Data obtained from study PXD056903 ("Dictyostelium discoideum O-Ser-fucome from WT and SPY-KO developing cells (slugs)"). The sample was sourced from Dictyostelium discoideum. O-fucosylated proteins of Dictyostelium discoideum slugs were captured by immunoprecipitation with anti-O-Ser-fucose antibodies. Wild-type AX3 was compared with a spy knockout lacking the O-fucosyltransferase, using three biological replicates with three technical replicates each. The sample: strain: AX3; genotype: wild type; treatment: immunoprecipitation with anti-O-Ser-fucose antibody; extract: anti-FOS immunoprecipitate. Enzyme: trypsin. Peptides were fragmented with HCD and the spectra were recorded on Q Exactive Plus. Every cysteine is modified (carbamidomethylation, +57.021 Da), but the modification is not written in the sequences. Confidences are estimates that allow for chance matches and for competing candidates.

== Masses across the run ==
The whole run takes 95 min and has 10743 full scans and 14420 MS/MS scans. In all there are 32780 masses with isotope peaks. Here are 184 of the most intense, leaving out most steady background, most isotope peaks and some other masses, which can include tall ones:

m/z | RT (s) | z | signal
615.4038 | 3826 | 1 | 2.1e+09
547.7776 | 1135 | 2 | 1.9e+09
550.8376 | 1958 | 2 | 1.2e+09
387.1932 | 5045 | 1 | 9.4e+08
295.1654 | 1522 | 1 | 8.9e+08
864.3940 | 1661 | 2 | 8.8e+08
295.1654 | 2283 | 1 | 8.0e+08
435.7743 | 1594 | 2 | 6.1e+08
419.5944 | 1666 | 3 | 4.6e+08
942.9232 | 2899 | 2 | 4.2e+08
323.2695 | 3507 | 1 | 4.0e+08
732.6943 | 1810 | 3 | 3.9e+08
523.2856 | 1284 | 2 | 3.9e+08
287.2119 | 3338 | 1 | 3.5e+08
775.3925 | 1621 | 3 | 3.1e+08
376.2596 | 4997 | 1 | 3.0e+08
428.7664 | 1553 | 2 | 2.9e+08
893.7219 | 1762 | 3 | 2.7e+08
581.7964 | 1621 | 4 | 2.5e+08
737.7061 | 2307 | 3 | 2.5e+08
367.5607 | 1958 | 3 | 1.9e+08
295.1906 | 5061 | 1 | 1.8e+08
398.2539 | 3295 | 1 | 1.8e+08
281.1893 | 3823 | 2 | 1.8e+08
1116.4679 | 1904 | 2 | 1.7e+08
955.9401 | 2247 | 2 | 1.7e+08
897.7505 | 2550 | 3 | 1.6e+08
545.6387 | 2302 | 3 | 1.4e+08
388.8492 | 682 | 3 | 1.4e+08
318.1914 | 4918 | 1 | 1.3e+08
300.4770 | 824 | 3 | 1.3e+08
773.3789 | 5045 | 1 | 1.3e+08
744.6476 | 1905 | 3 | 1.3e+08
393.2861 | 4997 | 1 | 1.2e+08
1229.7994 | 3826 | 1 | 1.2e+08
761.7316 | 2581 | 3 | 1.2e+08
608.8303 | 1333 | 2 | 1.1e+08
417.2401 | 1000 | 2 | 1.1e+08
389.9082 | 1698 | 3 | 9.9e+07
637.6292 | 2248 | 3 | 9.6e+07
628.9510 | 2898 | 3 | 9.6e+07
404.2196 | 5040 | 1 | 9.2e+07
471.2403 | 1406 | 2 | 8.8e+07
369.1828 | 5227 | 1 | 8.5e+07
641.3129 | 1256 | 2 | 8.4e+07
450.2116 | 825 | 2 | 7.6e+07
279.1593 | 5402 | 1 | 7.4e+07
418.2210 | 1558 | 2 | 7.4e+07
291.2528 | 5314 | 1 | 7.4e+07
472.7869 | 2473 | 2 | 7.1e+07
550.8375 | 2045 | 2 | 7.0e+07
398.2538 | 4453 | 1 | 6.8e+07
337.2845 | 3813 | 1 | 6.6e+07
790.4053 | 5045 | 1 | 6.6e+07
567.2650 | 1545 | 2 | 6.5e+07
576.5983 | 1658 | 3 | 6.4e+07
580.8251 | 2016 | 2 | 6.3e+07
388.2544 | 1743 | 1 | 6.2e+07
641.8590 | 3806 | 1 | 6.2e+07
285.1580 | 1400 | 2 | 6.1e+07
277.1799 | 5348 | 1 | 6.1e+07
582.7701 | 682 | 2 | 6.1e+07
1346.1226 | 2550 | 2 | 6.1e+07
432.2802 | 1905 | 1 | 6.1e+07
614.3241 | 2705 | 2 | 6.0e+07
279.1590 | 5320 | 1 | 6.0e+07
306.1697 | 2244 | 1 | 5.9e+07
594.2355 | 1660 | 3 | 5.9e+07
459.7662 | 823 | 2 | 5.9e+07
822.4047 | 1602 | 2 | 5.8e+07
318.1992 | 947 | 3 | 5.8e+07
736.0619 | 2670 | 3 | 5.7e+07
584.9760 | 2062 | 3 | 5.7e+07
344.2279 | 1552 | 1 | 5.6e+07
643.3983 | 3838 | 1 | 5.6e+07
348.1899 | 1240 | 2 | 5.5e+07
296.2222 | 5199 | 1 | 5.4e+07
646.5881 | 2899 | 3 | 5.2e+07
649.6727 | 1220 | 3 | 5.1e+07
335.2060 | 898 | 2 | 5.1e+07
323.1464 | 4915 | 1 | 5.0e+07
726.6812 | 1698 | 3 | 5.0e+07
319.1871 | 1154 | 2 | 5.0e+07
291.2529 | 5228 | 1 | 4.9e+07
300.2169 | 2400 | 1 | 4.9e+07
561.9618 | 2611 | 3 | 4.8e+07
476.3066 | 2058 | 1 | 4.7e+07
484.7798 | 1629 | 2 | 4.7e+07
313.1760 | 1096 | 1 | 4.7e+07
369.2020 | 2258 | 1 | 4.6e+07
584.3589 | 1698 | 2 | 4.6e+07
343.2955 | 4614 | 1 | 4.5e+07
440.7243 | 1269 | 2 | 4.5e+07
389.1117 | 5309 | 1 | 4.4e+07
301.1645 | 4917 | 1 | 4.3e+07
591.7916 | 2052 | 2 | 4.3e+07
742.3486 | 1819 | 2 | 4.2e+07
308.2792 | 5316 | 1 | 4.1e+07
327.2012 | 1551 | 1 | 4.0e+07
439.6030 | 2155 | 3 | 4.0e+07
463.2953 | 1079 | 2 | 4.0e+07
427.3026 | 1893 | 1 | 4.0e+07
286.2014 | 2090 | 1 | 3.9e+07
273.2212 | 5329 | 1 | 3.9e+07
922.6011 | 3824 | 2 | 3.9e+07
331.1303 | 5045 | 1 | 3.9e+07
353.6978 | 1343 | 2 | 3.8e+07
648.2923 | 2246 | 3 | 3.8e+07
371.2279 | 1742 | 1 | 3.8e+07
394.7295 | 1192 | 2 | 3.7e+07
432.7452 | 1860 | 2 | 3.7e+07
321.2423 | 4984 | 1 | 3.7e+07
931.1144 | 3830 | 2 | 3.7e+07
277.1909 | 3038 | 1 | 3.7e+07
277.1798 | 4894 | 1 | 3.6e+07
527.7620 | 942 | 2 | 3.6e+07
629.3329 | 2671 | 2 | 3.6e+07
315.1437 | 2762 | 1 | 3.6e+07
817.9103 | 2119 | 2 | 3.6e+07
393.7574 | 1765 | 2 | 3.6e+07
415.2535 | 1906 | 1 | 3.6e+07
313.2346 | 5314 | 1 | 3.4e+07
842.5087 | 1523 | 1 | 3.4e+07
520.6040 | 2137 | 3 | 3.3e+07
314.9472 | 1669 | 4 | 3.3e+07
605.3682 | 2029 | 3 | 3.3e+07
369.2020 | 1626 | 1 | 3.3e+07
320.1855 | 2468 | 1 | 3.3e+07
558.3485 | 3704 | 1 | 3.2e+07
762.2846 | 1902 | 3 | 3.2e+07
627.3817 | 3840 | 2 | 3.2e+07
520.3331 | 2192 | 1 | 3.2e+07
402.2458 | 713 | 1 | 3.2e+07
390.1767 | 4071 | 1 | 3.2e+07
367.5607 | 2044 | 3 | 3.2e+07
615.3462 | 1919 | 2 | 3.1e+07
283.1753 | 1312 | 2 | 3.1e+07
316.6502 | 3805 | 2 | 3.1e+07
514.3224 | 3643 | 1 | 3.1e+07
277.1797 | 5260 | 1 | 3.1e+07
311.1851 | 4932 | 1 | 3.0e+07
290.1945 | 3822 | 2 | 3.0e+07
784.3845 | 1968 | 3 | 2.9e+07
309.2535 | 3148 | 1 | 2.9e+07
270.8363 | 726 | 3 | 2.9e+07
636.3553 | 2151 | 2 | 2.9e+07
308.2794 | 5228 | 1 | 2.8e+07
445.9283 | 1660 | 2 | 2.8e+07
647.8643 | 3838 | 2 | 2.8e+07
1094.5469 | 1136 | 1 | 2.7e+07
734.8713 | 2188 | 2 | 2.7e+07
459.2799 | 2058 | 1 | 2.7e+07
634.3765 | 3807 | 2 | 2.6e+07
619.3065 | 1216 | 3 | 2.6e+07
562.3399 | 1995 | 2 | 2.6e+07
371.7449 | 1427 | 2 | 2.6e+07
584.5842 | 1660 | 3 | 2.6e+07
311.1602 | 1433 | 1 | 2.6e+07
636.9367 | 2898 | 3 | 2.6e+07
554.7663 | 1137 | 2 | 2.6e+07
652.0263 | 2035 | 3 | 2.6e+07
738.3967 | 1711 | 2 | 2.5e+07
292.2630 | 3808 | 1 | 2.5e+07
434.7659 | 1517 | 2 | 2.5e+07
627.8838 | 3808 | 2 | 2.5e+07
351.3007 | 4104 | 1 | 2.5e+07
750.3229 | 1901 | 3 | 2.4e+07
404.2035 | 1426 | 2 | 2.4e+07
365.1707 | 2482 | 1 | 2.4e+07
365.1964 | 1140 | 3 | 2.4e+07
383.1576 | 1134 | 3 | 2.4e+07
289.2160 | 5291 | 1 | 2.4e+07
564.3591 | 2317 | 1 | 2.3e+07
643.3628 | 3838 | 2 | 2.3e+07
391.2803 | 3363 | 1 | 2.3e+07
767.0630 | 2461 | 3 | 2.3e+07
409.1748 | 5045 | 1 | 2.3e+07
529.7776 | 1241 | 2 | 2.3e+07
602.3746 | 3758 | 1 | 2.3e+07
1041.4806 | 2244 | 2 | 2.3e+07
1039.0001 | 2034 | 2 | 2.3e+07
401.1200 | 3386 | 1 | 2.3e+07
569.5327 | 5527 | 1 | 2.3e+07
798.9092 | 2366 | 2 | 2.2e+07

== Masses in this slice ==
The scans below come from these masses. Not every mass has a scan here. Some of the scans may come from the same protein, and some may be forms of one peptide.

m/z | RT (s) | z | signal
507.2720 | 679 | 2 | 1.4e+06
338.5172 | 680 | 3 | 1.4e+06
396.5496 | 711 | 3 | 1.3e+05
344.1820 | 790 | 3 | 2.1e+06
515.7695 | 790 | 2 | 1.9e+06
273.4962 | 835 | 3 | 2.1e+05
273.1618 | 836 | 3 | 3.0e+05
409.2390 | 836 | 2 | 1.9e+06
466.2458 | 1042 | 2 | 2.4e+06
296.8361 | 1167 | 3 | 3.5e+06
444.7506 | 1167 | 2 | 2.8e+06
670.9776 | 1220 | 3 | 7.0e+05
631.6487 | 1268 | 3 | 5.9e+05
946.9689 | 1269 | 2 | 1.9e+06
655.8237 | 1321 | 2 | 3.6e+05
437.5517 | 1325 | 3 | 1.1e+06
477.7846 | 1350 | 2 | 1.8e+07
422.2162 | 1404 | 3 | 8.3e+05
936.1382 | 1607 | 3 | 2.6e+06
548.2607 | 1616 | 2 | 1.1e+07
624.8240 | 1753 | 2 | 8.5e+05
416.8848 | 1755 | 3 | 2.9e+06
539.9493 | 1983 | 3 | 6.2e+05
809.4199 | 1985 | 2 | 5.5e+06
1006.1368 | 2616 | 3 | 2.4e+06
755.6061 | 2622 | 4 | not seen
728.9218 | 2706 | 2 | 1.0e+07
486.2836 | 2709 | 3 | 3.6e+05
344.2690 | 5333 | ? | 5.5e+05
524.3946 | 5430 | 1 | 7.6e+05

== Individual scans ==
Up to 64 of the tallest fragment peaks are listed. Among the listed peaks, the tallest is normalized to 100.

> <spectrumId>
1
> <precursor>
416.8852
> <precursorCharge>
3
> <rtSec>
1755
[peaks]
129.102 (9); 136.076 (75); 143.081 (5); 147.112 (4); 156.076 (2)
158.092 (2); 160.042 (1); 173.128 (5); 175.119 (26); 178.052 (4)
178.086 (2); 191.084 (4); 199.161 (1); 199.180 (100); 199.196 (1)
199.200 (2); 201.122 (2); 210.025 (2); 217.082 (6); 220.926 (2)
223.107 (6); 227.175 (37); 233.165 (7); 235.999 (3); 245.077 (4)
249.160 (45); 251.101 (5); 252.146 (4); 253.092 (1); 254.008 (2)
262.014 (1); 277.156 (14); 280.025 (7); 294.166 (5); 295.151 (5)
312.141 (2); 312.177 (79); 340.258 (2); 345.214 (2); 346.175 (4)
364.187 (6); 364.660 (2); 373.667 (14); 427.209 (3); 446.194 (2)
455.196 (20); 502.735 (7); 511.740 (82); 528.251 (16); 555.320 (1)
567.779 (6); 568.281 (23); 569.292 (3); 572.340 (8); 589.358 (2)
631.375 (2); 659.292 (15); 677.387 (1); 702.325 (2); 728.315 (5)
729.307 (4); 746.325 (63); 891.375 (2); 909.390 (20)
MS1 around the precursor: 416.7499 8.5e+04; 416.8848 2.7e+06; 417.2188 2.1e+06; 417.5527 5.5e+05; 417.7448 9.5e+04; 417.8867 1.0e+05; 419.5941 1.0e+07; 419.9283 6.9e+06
Match: IILYSMTDHR
Est. probability: 0.99
Other possibilities: none close
Identified fragments:
136.076  imm(Y)
158.092  y1-NH3
175.119  y1
199.180  a2
217.082  int(TD)
223.107  int(YS-CO)
227.175  b2
249.160  int(LY-CO)
251.101  int(YS)
253.092  int(DH)
277.156  int(LY)
294.166  y2-H2O
295.151  y2-NH3
312.177  y2
340.258  b3
346.175  int(LYS-H2O)
364.187  int(LYS)
364.660  y6-H2O++
373.667  y6++
427.209  y3
446.194  y7-H2O++
455.196  y7++
502.735  y8-H2O++
511.740  y8++
528.251  y4
568.281  y9++
572.340  b5-H2O
659.292  y5
728.315  y6-H2O
746.325  y6
891.375  y7-H2O
909.390  y7

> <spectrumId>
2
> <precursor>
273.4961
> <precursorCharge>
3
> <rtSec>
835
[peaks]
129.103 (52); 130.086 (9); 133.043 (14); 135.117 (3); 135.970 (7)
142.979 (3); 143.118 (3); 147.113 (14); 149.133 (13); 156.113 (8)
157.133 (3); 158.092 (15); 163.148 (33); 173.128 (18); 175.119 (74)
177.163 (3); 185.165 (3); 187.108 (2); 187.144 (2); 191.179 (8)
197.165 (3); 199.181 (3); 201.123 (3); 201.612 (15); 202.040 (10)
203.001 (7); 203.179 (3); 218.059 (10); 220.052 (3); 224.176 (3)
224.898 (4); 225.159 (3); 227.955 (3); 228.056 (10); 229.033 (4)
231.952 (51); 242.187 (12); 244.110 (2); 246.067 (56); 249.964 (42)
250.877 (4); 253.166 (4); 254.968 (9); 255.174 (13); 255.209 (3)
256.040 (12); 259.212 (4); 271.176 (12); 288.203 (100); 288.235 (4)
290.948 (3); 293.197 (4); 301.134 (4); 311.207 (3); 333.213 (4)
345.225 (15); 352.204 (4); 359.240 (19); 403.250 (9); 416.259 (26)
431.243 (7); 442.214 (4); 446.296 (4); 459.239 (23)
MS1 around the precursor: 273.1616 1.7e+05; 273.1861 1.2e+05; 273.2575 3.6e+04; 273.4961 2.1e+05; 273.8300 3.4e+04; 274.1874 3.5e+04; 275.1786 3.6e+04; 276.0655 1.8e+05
Match: KLCGALR via the M+1 peak
Est. probability: 0.98
Other possibilities: none close
Identified fragments:
133.043  imm(C(cam))
158.092  y1-NH3
175.119  y1
201.612  b3++
224.176  b2-H2O
225.159  b2-NH3
242.187  b2
271.176  y2-NH3
288.203  y2
359.240  y3
416.259  y4
431.243  a4
442.214  b4-NH3
459.239  b4

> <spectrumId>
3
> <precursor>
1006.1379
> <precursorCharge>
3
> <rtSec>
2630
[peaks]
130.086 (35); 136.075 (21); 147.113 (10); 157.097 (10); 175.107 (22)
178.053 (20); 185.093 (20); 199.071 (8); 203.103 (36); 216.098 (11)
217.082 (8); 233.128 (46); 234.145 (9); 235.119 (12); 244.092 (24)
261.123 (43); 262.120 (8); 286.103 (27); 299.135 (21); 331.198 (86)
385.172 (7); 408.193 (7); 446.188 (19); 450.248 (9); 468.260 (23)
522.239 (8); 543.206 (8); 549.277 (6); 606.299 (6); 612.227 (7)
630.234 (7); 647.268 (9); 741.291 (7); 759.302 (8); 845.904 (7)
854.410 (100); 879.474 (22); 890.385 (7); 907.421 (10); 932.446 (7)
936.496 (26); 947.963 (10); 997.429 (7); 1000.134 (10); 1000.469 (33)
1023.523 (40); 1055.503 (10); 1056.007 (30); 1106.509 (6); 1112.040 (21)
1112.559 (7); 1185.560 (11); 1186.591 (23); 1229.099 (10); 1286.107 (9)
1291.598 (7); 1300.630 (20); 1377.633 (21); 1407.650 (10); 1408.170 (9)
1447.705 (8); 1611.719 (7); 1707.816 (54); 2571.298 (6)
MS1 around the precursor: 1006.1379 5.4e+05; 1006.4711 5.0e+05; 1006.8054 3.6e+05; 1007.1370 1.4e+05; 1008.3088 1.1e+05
Match: TTNENSFLSESVPYFNYSGPSNIHPSK
Est. probability: 0.99
Other possibilities: none close
Identified fragments:
130.086  y1-NH3
136.075  imm(Y)
147.113  y1
157.097  y3-H2O++
175.107  a2
185.093  b2-H2O
199.071  int(SE-H2O)
203.103  b2
216.098  int(TN)
217.082  int(SE)
233.128  int(PY-CO)
234.145  y2
235.119  int(HP)
244.092  int(NE)
261.123  int(PY)
262.120  int(FN)
299.135  b3-H2O
331.198  y3
408.193  int(PYF)
446.188  b4
450.248  y4-H2O
468.260  y4
522.239  int(PYFN)
543.206  b5-NH3
549.277  int(PSNIH)
630.234  b6-NH3
647.268  b6
845.904  y15-NH3++
854.410  y15++
879.474  y8
890.385  b8-NH3
907.421  b8
936.496  y9
1000.134  precursor-H2O+++
1000.469  precursor-NH3+++
1023.523  y10
1055.503  y19++
1112.040  y20++
1185.560  y21++
1186.591  y11
1229.099  y22++
1286.107  y23++
1291.598  b12-H2O
1300.630  y12
1407.650  y25++
1447.705  y13
1707.816  y15

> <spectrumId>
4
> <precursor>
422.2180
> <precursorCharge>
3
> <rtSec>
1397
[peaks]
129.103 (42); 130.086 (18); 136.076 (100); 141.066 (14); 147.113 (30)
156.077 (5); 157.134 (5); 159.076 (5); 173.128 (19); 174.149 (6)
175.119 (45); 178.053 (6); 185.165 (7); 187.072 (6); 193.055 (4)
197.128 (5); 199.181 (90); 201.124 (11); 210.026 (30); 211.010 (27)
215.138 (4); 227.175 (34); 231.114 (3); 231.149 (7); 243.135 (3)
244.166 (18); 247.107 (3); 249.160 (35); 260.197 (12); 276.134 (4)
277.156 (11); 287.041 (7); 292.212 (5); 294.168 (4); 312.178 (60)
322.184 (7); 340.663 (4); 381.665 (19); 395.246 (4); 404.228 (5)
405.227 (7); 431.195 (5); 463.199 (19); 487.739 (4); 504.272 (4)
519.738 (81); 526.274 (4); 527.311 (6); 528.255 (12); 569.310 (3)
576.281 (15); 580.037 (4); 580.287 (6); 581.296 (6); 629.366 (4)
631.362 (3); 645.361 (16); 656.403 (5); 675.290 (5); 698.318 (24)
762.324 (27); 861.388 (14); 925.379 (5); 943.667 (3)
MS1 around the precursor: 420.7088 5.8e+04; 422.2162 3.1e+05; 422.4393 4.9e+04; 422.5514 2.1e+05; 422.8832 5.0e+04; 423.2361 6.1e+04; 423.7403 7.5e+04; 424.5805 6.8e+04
Compared with scan 1, the neutral mass is about 16.00 Da heavier. Recurring here: that scan's b2, y1, y2 and y4. Moved by the same mass, divided by the ion's charge: scan 1's y5 to 675.290, y6 to 762.324, y6++ to 381.665, y7 to 925.379, y7++ to 463.199.
Match: IILYSM[Oxidation]TDHR
Est. probability: 0.99
Other possibilities: none close
Identified fragments:
136.076  imm(Y)
175.119  y1
199.181  a2
227.175  b2
249.160  int(LY-CO)
277.156  int(LY)
294.168  y2-H2O
312.178  y2
381.665  y6++
431.195  y7-CH4SO++
463.199  y7++
487.739  y8-CH4SO++
519.738  y8++
528.255  y4
576.281  y9++
675.290  y5
762.324  y6
861.388  y7-CH4SO
925.379  y7

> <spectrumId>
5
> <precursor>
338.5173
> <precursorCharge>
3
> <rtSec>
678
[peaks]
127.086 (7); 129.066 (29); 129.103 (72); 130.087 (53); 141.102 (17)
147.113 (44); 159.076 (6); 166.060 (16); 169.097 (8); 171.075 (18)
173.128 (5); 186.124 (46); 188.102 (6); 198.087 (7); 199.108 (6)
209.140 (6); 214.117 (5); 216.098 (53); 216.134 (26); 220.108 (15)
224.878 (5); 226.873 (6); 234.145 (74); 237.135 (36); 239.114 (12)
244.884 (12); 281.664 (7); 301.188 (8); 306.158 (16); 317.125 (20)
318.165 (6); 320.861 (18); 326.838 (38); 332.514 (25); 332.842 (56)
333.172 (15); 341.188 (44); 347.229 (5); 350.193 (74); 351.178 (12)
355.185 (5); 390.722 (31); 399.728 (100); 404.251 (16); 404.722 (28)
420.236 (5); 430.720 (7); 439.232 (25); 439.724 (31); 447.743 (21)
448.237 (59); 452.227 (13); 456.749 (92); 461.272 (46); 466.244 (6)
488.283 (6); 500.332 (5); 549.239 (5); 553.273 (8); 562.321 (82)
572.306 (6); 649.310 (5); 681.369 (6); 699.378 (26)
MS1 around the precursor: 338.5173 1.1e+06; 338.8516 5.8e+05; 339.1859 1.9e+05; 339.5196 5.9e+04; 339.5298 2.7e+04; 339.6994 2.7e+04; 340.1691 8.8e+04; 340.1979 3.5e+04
Match: TNVHTGGISK
Est. probability: 0.99
Other possibilities: none close
Identified fragments:
129.103  y1-H2O
130.087  y1-NH3
147.113  y1
159.076  int(TG)
186.124  int(NV-CO)
188.102  a2
198.087  b2-H2O
209.140  int(VH-CO)
214.117  int(NV)
216.098  b2
216.134  y2-H2O
234.145  y2
237.135  int(VH)
239.114  int(HT)
281.664  y6++
332.514  precursor-H2O+++
332.842  precursor-NH3+++
341.188  y7-H2O++
347.229  y3
350.193  y7++
351.178  int(NVH)
390.722  y8-H2O++
399.728  y8++
404.251  y4
447.743  y9-H2O++
448.237  y9-NH3++
452.227  b4
456.749  y9++
461.272  y5
553.273  b5
562.321  y6
649.310  b7-H2O
681.369  y7-H2O
699.378  y7

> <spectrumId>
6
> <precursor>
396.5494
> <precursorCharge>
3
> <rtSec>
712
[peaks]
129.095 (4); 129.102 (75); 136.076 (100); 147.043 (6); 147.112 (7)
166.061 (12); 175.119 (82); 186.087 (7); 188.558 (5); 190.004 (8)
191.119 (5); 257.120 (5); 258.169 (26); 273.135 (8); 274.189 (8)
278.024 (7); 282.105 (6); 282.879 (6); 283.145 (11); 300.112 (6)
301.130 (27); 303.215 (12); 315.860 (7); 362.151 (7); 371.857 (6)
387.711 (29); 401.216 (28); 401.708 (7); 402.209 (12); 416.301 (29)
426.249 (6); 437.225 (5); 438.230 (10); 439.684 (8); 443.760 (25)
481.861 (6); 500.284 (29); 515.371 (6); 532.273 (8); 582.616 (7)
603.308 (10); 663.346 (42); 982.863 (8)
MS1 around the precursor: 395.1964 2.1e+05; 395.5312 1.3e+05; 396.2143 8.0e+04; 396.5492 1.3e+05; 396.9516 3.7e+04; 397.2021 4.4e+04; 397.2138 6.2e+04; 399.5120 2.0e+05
Match: YHNQEVIKR via the M+1 peak
Est. probability: 0.99
Other possibilities: none close
Identified fragments:
136.076  imm(Y)
175.119  y1
273.135  a2
301.130  b2
303.215  y2
416.301  y3
443.760  y7++
515.371  y4

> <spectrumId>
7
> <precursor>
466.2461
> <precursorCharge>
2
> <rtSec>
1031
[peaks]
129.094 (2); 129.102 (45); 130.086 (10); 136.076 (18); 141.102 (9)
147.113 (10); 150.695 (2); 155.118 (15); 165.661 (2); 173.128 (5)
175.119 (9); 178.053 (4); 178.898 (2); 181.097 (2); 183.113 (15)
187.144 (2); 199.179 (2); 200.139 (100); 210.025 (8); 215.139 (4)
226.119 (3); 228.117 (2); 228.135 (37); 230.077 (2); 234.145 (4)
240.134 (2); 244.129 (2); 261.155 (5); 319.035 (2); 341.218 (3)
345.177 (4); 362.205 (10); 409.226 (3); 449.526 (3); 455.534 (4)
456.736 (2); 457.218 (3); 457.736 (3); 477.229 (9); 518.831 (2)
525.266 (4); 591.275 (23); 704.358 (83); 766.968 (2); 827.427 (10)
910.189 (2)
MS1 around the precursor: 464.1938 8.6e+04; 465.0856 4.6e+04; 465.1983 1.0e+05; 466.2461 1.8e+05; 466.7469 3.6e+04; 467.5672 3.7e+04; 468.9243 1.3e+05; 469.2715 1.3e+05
Match: NIINDTNK
Est. probability: 0.99
Other possibilities: none close
Identified fragments:
129.102  y1-H2O
130.086  y1-NH3
147.113  y1
200.139  a2
228.135  b2
230.077  int(ND)
244.129  y2-NH3
261.155  y2
341.218  b3
345.177  y3-NH3
362.205  y3
409.226  y7++
457.736  precursor-NH3++
477.229  y4
591.275  y5
704.358  y6

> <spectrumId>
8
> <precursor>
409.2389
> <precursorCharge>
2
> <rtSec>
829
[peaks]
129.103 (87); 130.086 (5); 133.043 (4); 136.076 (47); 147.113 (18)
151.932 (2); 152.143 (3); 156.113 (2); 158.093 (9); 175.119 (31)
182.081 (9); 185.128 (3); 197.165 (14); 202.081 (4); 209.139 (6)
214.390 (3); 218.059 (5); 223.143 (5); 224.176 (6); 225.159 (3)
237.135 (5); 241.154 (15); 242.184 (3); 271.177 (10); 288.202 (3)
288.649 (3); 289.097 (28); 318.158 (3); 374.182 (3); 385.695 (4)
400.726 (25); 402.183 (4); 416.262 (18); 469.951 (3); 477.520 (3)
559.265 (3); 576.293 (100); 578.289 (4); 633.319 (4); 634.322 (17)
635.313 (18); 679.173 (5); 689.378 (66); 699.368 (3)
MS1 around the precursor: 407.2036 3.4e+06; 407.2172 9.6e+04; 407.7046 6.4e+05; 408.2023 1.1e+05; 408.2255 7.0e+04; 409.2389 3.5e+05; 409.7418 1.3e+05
Match: KLCGALR
Est. probability: 0.99
Other possibilities: none close
Identified fragments:
133.043  imm(C(cam))
158.093  y1-NH3
175.119  y1
185.128  int(AL)
218.059  int(CG)
224.176  b2-H2O
225.159  b2-NH3
242.184  b2
271.177  y2-NH3
288.202  y2
288.649  y5++
289.097  int(CGA)
400.726  precursor-NH3++
402.183  int(LCGA)
416.262  y4
559.265  y5-NH3
576.293  y5
689.378  y6

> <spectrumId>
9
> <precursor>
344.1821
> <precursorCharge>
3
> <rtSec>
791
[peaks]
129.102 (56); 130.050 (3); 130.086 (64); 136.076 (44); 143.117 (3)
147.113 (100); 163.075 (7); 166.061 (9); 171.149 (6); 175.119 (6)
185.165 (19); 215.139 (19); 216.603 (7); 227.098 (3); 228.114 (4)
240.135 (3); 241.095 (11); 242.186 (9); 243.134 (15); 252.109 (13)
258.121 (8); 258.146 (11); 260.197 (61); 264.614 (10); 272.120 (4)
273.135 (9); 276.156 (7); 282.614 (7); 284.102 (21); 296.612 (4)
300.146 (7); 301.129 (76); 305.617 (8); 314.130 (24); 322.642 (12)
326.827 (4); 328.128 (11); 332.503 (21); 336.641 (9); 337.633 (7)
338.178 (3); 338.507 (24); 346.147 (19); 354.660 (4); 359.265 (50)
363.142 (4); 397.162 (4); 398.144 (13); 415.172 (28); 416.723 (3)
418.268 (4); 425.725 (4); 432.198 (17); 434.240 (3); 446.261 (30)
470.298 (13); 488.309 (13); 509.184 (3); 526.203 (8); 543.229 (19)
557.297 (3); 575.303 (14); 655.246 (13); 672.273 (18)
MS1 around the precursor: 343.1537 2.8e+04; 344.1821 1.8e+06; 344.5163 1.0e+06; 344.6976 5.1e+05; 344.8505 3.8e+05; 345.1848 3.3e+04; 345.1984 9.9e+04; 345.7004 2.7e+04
Match: YHNQEVIK
Est. probability: 0.99
Other possibilities: none close
Identified fragments:
129.102  y1-H2O
130.086  y1-NH3
136.076  imm(Y)
147.113  y1
242.186  y2-H2O
252.109  int(HN)
260.197  y2
272.120  b4++
273.135  a2
301.129  b2
328.128  b5-NH3++
336.641  b5++
338.178  precursor-H2O+++
338.507  precursor-NH3+++
359.265  y3
397.162  b3-H2O
398.144  b3-NH3
415.172  b3
425.725  y7-NH3++
434.240  y7++
470.298  y4-H2O
488.309  y4
526.203  b4-NH3
543.229  b4
655.246  b5-NH3
672.273  b5

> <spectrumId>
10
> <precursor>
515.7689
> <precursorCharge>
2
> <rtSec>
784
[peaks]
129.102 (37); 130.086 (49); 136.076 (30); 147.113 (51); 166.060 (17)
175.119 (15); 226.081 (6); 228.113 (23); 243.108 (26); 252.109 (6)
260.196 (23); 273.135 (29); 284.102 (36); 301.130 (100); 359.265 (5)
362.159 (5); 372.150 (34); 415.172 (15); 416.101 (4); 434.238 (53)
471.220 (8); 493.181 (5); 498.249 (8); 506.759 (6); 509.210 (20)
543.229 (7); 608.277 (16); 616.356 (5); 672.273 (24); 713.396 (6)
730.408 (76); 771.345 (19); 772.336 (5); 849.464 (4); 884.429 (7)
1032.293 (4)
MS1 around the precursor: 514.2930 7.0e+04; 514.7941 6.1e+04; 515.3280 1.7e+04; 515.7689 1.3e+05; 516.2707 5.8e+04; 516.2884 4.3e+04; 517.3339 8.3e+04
The same neutral mass as scan 9, in a different charge state and at about the same time. The peaks in common include that scan's b2, b3, b4, b5, y1, y2, y3 and y7++.
Match: YHNQEVIK
Est. probability: 0.99
Other possibilities: none close
Identified fragments:
129.102  y1-H2O
130.086  y1-NH3
136.076  imm(Y)
147.113  y1
243.108  int(NQ)
252.109  int(HN)
260.196  y2
273.135  a2
301.130  b2
359.265  y3
372.150  int(NQE)
415.172  b3
434.238  y7++
471.220  int(NQEV)
506.759  precursor-H2O++
509.210  int(HNQE)
543.229  b4
672.273  b5
730.408  y6
771.345  b6
849.464  y7-H2O
884.429  b7

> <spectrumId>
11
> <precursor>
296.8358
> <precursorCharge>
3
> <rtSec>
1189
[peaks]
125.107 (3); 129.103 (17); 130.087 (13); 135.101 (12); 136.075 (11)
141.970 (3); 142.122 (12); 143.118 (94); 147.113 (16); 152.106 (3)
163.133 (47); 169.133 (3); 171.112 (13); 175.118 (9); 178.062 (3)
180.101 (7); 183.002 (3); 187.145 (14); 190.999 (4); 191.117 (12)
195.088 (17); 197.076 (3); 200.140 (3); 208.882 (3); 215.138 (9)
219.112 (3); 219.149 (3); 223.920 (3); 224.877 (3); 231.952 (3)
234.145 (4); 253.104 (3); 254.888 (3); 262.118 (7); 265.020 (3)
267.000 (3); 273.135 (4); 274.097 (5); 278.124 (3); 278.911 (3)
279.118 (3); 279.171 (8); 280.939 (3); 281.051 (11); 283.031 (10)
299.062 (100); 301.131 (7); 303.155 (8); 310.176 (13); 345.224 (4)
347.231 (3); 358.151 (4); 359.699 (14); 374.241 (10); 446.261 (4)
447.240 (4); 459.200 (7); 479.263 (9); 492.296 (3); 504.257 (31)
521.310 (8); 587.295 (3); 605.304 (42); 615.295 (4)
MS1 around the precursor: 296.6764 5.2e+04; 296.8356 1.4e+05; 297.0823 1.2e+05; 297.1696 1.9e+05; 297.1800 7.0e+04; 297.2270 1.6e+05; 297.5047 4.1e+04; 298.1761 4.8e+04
Match: GILTGHYK
Est. probability: 0.99
Other possibilities: none close
Identified fragments:
129.103  y1-H2O
130.087  y1-NH3
136.075  imm(Y)
143.118  a2
147.113  y1
171.112  b2
303.155  y5++
310.176  y2
358.151  int(GHY)
359.699  y6++
447.240  y3
459.200  int(TGHY)
504.257  y4
587.295  y5-H2O
605.304  y5

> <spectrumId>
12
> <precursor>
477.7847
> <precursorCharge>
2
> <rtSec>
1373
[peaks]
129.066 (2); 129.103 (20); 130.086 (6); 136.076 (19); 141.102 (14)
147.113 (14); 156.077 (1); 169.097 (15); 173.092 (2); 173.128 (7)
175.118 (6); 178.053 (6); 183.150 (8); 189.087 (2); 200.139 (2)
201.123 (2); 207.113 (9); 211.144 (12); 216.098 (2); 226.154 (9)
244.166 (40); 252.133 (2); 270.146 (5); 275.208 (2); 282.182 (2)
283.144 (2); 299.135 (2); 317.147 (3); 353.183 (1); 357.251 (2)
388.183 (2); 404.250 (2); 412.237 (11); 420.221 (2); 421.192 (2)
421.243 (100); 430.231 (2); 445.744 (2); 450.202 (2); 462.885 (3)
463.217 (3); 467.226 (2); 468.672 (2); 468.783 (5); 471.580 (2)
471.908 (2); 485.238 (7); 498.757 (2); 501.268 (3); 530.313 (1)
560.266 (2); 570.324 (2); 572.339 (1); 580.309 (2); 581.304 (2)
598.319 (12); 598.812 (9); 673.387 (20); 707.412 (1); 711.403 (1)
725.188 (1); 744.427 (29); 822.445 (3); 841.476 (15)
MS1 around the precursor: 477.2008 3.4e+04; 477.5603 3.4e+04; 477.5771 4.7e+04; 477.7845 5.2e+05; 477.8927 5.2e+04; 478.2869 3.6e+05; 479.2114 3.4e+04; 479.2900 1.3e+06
Match: IPATTNIPK
Est. probability: 0.99
Other possibilities: none close
Identified fragments:
129.103  y1-H2O
130.086  y1-NH3
141.102  int(PA-CO)
147.113  y1
169.097  int(PA)
173.092  int(AT)
183.150  a2
211.144  b2
216.098  int(TN)
226.154  y2-H2O
244.166  y2
252.133  int(PAT-H2O)
270.146  int(PAT)
282.182  b3
299.135  int(TTN-H2O)
317.147  int(TTN)
357.251  y3
388.183  int(ATTN)
412.237  y8-H2O++
421.243  y8++
430.231  int(TTNI)
468.783  precursor-H2O++
485.238  int(PATTN)
570.324  a6
572.339  y5
580.309  b6-H2O
598.319  b6
673.387  y6
711.403  b7
744.427  y7
841.476  y8

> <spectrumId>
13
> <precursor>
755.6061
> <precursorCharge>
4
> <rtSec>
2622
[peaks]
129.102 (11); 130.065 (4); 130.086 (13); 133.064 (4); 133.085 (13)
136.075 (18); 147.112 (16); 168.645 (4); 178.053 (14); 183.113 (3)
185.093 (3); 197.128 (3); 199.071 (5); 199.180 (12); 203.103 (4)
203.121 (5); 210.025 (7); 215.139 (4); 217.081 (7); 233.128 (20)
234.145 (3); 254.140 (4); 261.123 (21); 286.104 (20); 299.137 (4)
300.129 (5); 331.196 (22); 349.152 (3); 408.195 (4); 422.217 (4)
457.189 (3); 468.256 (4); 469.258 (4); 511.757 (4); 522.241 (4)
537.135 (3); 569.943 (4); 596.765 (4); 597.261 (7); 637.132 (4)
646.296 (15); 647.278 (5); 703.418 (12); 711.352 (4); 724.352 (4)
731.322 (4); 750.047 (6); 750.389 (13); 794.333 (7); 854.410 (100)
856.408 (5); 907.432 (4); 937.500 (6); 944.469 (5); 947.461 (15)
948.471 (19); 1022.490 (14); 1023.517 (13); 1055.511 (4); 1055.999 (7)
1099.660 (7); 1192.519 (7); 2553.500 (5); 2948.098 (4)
Match: TTNENSFLSESVPYFNYSGPSNIHPSK via the M+3 peak
Est. probability: 0.90
Other possibilities: none close
Identified fragments:
129.102  y1-H2O
130.086  y1-NH3
136.075  imm(Y)
147.112  y1
185.093  b2-H2O
197.128  int(VP)
199.071  int(SE-H2O)
203.103  b2
217.081  int(SE)
233.128  int(PY-CO)
234.145  y2
261.123  int(PY)
299.137  b3-H2O
331.196  y3
349.152  int(NSF)
408.195  int(PYF)
468.256  y4
569.943  y15+++
724.352  y13++
794.333  b7
854.410  y15++
947.461  y17++
1023.517  y10
1192.519  b11-H2O

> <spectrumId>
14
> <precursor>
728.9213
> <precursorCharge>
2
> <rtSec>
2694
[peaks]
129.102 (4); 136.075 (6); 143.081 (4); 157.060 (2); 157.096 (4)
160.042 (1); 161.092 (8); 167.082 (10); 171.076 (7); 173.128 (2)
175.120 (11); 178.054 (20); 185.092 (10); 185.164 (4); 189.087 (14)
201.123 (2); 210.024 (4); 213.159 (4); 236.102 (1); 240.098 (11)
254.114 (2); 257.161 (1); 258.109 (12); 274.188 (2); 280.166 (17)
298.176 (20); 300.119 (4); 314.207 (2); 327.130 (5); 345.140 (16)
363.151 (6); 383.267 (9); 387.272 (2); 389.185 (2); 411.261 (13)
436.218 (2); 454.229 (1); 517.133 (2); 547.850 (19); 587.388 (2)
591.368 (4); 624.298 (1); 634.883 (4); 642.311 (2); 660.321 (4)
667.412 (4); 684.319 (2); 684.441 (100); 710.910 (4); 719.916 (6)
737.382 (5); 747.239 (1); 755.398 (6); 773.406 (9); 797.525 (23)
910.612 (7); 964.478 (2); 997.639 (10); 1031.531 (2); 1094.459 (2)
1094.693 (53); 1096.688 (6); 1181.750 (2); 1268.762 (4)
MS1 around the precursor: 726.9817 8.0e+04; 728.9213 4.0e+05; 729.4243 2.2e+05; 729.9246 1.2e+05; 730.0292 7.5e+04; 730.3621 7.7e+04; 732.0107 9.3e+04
Match: STSSPSLIPSLLVR
Est. probability: 0.99
Other possibilities: none close
Identified fragments:
157.096  int(SP-CO)
161.092  a2
167.082  int(SP-H2O)
171.076  b2-H2O
173.128  int(SL-CO)
175.120  y1
185.092  int(SP)
185.164  int(LV-CO)
189.087  b2
201.123  int(SL)
213.159  int(LV)
257.161  y2-NH3
258.109  b3-H2O
274.188  y2
280.166  int(PSL-H2O)
298.176  int(PSL)
314.207  int(SLI)
345.140  b4-H2O
363.151  b4
387.272  y3
411.261  int(PSLI)
547.850  y10++
587.388  y5
591.368  y11++
634.883  y12++
642.311  b7-H2O
660.321  b7
667.412  y6-NH3
684.441  y6
719.916  precursor-H2O++
755.398  b8-H2O
773.406  b8
797.525  y7
910.612  y8
997.639  y9
1094.693  y10
1268.762  y12

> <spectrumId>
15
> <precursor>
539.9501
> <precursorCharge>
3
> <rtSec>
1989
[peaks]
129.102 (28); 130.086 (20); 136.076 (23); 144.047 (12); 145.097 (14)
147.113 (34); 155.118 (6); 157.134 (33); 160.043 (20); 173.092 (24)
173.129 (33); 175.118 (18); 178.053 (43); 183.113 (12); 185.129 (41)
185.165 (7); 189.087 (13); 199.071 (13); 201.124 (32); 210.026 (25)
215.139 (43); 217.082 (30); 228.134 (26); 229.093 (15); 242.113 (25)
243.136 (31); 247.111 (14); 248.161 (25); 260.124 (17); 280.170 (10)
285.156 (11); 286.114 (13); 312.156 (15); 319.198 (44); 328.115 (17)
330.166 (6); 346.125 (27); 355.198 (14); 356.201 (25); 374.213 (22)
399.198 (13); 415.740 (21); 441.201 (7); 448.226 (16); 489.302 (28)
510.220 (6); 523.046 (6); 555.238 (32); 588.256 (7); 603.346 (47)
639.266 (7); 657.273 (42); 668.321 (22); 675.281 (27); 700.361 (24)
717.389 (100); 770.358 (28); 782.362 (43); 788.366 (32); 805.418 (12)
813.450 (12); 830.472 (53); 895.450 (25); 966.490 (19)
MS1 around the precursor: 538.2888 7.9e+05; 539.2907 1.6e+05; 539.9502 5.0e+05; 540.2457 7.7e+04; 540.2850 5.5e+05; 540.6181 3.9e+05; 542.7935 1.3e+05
Match: IESEESILNNGIATK
Est. probability: 0.99
Other possibilities: none close
Identified fragments:
129.102  y1-H2O
130.086  y1-NH3
145.097  int(AT-CO)
147.113  y1
157.134  int(IA-CO)
173.092  int(AT)
173.129  int(SI-CO)
183.113  int(SI-H2O)
185.129  int(IA)
189.087  int(ES-CO)
199.071  int(ES-H2O)
201.124  int(SI)
215.139  a2
217.082  int(ES)
228.134  int(LN)
229.093  int(NN)
243.136  b2
248.161  y2
285.156  int(NGI)
286.114  int(NNG)
312.156  b3-H2O
319.198  y3
328.115  int(ESE-H2O)
330.166  b3
346.125  int(ESE)
399.198  int(LNNG)
415.740  y8++
441.201  b4-H2O
489.302  y5
588.256  b5
603.346  y6
657.273  b6-H2O
675.281  b6
700.361  y7-NH3
717.389  y7
770.358  b7-H2O
788.366  b7
813.450  y8-NH3
830.472  y8

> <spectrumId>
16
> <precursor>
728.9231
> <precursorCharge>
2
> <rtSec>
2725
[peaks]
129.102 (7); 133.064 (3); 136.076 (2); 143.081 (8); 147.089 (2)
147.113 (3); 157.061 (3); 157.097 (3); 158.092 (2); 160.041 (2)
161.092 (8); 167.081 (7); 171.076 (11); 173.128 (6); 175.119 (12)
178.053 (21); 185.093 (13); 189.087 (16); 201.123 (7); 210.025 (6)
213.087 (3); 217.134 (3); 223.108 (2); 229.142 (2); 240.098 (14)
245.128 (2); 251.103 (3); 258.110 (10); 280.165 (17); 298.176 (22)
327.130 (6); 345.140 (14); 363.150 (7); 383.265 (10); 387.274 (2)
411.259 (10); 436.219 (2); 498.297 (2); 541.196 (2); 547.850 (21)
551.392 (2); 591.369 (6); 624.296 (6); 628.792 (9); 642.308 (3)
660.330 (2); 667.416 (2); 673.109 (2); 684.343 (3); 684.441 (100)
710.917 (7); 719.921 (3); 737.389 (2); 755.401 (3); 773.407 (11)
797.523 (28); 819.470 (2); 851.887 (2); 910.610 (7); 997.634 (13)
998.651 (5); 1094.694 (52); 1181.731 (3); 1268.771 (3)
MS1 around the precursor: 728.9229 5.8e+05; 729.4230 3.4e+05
The same precursor as scan 14. The peaks in common include that scan's y6, y7, y8, y9, y10, y10++, y11++ and y12.
Match: STSSPSLIPSLLVR
Est. probability: 0.99
Other possibilities: none close
Identified fragments:
157.097  int(SP-CO)
158.092  y1-NH3
161.092  a2
167.081  int(SP-H2O)
171.076  b2-H2O
173.128  int(SL-CO)
175.119  y1
185.093  int(SP)
189.087  b2
201.123  int(SL)
258.110  b3-H2O
280.165  int(PSL-H2O)
298.176  int(PSL)
345.140  b4-H2O
363.150  b4
387.274  y3
411.259  int(PSLI)
547.850  y10++
591.369  y11++
642.308  b7-H2O
660.330  b7
667.416  y6-NH3
684.441  y6
719.921  precursor-H2O++
755.401  b8-H2O
773.407  b8
797.523  y7
910.610  y8
997.634  y9
1094.694  y10
1181.731  y11
1268.771  y12

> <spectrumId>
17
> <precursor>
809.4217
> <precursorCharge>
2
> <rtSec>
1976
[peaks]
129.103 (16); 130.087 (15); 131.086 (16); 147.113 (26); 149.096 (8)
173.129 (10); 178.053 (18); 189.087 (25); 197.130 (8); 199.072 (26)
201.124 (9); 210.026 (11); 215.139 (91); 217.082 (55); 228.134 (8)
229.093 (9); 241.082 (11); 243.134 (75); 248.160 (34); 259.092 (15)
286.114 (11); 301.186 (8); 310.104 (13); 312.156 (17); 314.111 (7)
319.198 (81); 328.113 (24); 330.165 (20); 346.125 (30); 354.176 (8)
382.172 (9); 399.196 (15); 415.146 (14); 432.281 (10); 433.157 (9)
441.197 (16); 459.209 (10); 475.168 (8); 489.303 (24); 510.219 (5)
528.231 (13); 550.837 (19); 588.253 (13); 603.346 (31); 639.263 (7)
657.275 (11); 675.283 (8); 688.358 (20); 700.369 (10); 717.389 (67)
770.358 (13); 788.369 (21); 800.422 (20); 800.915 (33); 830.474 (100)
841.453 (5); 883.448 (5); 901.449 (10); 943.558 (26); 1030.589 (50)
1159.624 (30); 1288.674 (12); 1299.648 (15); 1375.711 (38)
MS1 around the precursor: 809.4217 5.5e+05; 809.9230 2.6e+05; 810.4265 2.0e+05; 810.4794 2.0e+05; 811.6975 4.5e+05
Same neutral mass as scan 15, at another charge and at about the same time. Recurring here: that scan's b7, y1, y2, y3, y5, y6, y7 and y8.
Match: IESEESILNNGIATK
Est. probability: 0.99
Other possibilities: none close
Identified fragments:
129.103  y1-H2O
130.087  y1-NH3
147.113  y1
173.129  int(SI-CO)
189.087  int(ES-CO)
199.072  int(ES-H2O)
201.124  int(SI)
215.139  a2
217.082  int(ES)
228.134  int(LN)
229.093  int(NN)
241.082  int(EE-H2O)
243.134  b2
248.160  y2
259.092  int(EE)
286.114  int(NNG)
301.186  y3-H2O
312.156  b3-H2O
319.198  y3
328.113  int(ESE-H2O)
330.165  b3
346.125  int(ESE)
399.196  int(LNNG)
432.281  y4
433.157  int(SEES)
441.197  b4-H2O
459.209  b4
475.168  int(ESEE)
489.303  y5
588.253  b5
603.346  y6
657.275  b6-H2O
675.283  b6
688.358  y13++
700.369  y7-NH3
717.389  y7
770.358  b7-H2O
788.369  b7
800.422  precursor-H2O++
800.915  precursor-NH3++
830.474  y8
883.448  b8-H2O
901.449  b8
943.558  y9
1030.589  y10
1159.624  y11
1288.674  y12
1299.648  b12
1375.711  y13

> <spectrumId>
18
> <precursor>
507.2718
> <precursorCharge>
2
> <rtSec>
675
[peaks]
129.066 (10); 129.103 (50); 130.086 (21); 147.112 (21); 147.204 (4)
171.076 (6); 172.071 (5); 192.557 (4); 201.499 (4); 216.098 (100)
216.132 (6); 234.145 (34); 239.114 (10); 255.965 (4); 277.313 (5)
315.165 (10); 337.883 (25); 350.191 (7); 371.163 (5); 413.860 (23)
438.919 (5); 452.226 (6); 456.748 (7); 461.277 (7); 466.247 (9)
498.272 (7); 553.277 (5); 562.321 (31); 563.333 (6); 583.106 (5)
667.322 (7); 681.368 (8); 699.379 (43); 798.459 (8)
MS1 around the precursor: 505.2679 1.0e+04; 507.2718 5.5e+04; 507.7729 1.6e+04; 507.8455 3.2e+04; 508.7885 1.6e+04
Same neutral mass as scan 5, at another charge and at about the same time. Recurring here: scan 5's b5, y1, y2, y5, y6, y7, y7++ and y9++.
Match: TNVHTGGISK
Est. probability: 0.99
Other possibilities: none close
Identified fragments:
129.103  y1-H2O
130.086  y1-NH3
147.112  y1
216.098  b2
216.132  y2-H2O
234.145  y2
239.114  int(HT)
315.165  b3
350.191  y7++
452.226  b4
456.748  y9++
461.277  y5
498.272  precursor-H2O++
553.277  b5
562.321  y6
667.322  b7
681.368  y7-H2O
699.379  y7
798.459  y8

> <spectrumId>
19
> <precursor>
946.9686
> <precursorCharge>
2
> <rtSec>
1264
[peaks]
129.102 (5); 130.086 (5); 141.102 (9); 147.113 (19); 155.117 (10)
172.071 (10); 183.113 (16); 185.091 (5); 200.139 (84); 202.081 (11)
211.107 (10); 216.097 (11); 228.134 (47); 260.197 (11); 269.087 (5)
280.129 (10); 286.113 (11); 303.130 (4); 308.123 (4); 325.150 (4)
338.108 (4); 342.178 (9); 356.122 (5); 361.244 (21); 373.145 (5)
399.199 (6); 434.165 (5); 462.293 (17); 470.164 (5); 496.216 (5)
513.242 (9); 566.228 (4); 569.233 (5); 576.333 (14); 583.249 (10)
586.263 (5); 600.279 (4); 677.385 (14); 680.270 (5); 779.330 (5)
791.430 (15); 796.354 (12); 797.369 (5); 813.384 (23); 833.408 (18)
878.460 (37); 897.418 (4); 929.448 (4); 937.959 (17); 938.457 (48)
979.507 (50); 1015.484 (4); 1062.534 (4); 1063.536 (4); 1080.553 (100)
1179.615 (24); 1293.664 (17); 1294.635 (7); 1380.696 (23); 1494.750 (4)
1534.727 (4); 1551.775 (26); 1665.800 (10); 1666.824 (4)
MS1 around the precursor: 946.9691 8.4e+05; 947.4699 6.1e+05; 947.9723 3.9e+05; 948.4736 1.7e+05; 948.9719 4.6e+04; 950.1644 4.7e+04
Match: NINGNSNVTTSNTNTTIK
Est. probability: 0.99
Other possibilities: none close
Identified fragments:
129.102  y1-H2O
130.086  y1-NH3
147.113  y1
172.071  int(NG)
200.139  a2
202.081  int(NS)
211.107  b2-NH3
216.097  int(NT)
228.134  b2
260.197  y2
286.113  int(NGN)
303.130  int(TSN)
325.150  b3-NH3
342.178  b3
361.244  y3
373.145  int(NGNS)
399.199  b4
462.293  y4
496.216  b5-NH3
513.242  b5
576.333  y5
583.249  b6-NH3
600.279  b6
677.385  y6
791.430  y7
796.354  b8-NH3
813.384  b8
833.408  y16++
878.460  y8
937.959  precursor-H2O++
938.457  precursor-NH3++
979.507  y9
1015.484  b10
1062.534  y10-H2O
1063.536  y10-NH3
1080.553  y10
1179.615  y11
1293.664  y12
1380.696  y13
1494.750  y14
1534.727  y15-NH3
1551.775  y15
1665.800  y16

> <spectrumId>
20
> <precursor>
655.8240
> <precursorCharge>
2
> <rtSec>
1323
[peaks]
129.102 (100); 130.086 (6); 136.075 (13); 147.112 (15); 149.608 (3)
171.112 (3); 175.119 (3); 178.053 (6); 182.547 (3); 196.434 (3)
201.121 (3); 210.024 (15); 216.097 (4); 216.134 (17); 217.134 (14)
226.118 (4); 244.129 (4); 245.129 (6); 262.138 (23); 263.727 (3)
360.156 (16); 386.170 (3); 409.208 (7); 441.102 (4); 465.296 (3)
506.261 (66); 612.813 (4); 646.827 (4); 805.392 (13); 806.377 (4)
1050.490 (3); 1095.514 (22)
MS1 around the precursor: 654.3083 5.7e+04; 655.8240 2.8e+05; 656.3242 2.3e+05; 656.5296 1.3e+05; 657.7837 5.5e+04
Match: SKGGTCTIPFDK
Est. probability: 0.90
Other possibilities: none close
Identified fragments:
129.102  y1-H2O
130.086  y1-NH3
147.112  y1
216.097  int(GGT)
216.134  b2
217.134  int(PF-CO)
244.129  y2-H2O
245.129  int(PF)
262.138  y2
360.156  int(PFD)
409.208  y3
506.261  y4
646.827  precursor-H2O++
805.392  b8
1095.514  y10

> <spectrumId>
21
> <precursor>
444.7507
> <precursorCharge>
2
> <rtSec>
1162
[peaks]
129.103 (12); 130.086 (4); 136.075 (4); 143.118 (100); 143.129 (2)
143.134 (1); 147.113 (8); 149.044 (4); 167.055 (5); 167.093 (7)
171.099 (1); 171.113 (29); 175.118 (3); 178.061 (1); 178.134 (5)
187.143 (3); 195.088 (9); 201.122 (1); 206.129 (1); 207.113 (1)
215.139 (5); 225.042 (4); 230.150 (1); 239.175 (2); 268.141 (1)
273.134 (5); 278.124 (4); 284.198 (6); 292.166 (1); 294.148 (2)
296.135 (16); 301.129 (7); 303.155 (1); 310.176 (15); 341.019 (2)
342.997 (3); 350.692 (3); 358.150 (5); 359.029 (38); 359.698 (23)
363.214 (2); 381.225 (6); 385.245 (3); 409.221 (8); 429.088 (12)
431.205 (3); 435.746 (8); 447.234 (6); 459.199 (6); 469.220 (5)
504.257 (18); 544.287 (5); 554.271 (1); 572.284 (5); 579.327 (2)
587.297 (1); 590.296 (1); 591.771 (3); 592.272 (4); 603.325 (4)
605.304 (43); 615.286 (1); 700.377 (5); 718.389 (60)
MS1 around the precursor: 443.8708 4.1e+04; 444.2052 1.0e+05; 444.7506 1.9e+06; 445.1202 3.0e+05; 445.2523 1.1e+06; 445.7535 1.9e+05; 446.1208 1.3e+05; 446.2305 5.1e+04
Same neutral mass as scan 11, at another charge and at about the same time. The peaks in common include scan 11's b2, y1, y2, y3, y4, y5, y5++ and y6++.
Match: GILTGHYK
Est. probability: 0.99
Other possibilities: none close
Identified fragments:
129.103  y1-H2O
130.086  y1-NH3
136.075  imm(Y)
143.118  a2
147.113  y1
167.093  int(GH-CO)
171.113  b2
187.143  int(LT-CO)
195.088  int(GH)
215.139  int(LT)
273.134  int(HY-CO)
278.124  int(TGH-H2O)
284.198  b3
292.166  y2-H2O
294.148  y5-H2O++
296.135  int(TGH)
301.129  int(HY)
303.155  y5++
310.176  y2
350.692  y6-H2O++
358.150  int(GHY)
359.698  y6++
385.245  b4
409.221  int(LTGH)
435.746  precursor-H2O++
447.234  y3
459.199  int(TGHY)
504.257  y4
579.327  b6
587.297  y5-H2O
605.304  y5
700.377  y6-H2O
718.389  y6

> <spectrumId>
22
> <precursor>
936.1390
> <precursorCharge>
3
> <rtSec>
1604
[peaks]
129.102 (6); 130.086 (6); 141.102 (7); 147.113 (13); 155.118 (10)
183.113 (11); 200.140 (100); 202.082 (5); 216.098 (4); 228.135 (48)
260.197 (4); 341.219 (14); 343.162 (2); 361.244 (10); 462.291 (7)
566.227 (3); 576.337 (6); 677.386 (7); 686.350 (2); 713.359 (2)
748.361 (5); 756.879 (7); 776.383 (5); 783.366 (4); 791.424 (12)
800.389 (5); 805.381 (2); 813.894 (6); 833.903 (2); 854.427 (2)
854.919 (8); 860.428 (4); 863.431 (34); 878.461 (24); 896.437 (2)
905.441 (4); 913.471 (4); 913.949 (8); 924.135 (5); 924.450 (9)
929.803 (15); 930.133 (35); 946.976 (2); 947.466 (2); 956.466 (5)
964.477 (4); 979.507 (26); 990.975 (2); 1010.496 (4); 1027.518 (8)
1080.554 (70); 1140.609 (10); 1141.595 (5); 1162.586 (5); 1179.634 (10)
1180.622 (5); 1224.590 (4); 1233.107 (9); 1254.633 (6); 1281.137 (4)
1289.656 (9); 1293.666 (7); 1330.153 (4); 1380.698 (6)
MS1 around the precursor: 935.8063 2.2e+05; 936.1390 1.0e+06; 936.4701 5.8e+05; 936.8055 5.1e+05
Match: NIINDTNKNINGNSNVTTSNTNTTIK via the M+1 peak
Est. probability: 0.99
Other possibilities: none close
Identified fragments:
129.102  y1-H2O
130.086  y1-NH3
147.113  y1
200.140  a2
202.082  int(NS)
216.098  int(TN)
228.135  b2
260.197  y2
341.219  b3
343.162  int(IND)
361.244  y3
462.291  y4
576.337  y5
677.386  y6
713.359  b13++
748.361  b14-NH3++
756.879  b14++
776.383  y15++
791.424  y7
805.381  b15-NH3++
813.894  b15++
854.427  b16-H2O++
854.919  b16-NH3++
863.431  b16++
878.461  y8
905.441  b17-NH3++
913.471  b8
913.949  b17++
929.803  precursor-H2O+++
930.133  precursor-NH3+++
946.976  y18++
964.477  b18++
979.507  y9
1010.496  b9-NH3
1027.518  b9
1080.554  y10
1140.609  b10
1162.586  y11-NH3
1179.634  y11
1224.590  y23-NH3++
1233.107  y23++
1254.633  b11
1281.137  y24-NH3++
1289.656  y24++
1293.666  y12
1330.153  b25++
1380.698  y13

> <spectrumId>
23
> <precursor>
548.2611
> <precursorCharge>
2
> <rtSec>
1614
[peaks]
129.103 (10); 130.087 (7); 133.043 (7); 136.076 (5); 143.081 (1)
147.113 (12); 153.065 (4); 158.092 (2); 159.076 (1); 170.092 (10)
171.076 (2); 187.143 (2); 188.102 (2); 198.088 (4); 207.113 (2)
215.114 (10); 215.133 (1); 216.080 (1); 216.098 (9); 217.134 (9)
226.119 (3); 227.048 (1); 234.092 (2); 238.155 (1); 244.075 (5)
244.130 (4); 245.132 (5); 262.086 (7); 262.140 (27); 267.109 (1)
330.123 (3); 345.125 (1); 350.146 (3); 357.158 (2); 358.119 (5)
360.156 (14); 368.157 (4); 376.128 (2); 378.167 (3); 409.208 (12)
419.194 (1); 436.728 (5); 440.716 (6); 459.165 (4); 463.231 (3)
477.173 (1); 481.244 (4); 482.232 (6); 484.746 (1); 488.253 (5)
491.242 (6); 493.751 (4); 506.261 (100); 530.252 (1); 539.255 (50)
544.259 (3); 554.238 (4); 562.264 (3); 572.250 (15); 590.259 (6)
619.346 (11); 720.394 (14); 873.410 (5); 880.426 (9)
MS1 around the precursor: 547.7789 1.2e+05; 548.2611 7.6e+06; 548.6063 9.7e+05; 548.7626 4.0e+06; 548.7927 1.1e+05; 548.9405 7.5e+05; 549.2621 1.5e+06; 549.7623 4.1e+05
Against scan 20, the neutral mass is about 215.13 Da lighter. The peaks in common include scan 20's y1, y2, y3 and y4. Shifted by that mass: scan 20's b8 to 590.259 (b6 here).
Match: GGTCTIPFDK
Est. probability: 0.99
Other possibilities: none close
Identified fragments:
129.103  y1-H2O
130.087  y1-NH3
133.043  imm(C(cam))
147.113  y1
159.076  int(GT)
188.102  a3
198.088  b3-H2O
216.098  b3
234.092  int(TC-CO)
244.075  int(TC-H2O)
244.130  y2-H2O
262.086  int(TC)
262.140  y2
358.119  b4-H2O
360.156  int(PFD)
376.128  b4
409.208  y3
440.716  y7++
459.165  b5-H2O
477.173  b5
482.232  y8-H2O++
488.253  y4-H2O
491.242  y8++
506.261  y4
539.255  precursor-H2O++
562.264  a6
572.250  b6-H2O
590.259  b6
619.346  y5
720.394  y6
880.426  y7

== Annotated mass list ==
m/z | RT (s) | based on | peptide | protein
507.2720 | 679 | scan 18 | TNVHTGGISK | Uncharacterized protein (Q55G46)
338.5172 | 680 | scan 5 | TNVHTGGISK | Uncharacterized protein (Q55G46)
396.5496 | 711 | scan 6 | YHNQEVIKR via the M+1 peak | Uncharacterized protein (Q55G46)
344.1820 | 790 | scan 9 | YHNQEVIK | Uncharacterized protein (Q55G46)
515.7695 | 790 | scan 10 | YHNQEVIK | Uncharacterized protein (Q55G46)
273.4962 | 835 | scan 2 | KLCGALR via the M+1 peak | Uncharacterized protein (Q55G46)
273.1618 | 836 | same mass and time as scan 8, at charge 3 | KLCGALR | Uncharacterized protein (Q55G46)
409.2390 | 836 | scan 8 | KLCGALR | Uncharacterized protein (Q55G46)
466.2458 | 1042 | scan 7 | NIINDTNK | Uncharacterized protein (Q55G46)
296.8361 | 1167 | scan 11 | GILTGHYK | Uncharacterized protein (Q55G46)
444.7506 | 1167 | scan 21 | GILTGHYK | Uncharacterized protein (Q55G46)
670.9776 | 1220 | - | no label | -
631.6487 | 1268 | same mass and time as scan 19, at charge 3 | NINGNSNVTTSNTNTTIK | Uncharacterized protein (Q55G46)
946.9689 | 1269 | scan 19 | NINGNSNVTTSNTNTTIK | Uncharacterized protein (Q55G46)
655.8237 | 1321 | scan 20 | SKGGTCTIPFDK | Uncharacterized protein (Q55G46)
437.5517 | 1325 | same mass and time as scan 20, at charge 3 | SKGGTCTIPFDK | Uncharacterized protein (Q55G46)
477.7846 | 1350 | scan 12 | IPATTNIPK | Uncharacterized protein (Q55G46)
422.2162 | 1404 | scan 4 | IILYSM[Oxidation]TDHR | Uncharacterized protein (Q55G46)
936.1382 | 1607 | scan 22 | NIINDTNKNINGNSNVTTSNTNTTIK via the M+1 peak | Uncharacterized protein (Q55G46)
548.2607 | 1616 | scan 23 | GGTCTIPFDK | Uncharacterized protein (Q55G46)
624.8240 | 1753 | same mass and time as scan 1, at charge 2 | IILYSMTDHR | Uncharacterized protein (Q55G46)
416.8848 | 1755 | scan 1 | IILYSMTDHR | Uncharacterized protein (Q55G46)
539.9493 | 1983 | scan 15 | IESEESILNNGIATK | Uncharacterized protein (Q55G46)
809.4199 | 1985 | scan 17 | IESEESILNNGIATK | Uncharacterized protein (Q55G46)
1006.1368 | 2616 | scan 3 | TTNENSFLSESVPYFNYSGPSNIHPSK | Uncharacterized protein (Q55G46)
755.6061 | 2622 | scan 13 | TTNENSFLSESVPYFNYSGPSNIHPSK via the M+3 peak | Uncharacterized protein (Q55G46)
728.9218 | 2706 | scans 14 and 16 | STSSPSLIPSLLVR | Uncharacterized protein (Q55G46)
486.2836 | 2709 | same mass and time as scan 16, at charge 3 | STSSPSLIPSLLVR | Uncharacterized protein (Q55G46)
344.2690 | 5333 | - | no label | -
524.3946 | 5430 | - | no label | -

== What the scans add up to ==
- Scans 1, 2, 3, 4, 5, 6, 7, 8, 9, 10, 11, 12, 13, 14, 15, 16, 17, 18, 19, 20, 21, 22 and 23: 15 peptides of Uncharacterized protein (DDB_G0267828, Q55G46). These scans cover residues 117-126, 155-169, 209-216, 294-320, 333-351, 354-362, 512-537, 632-645 and 656-674 of its 827 residues.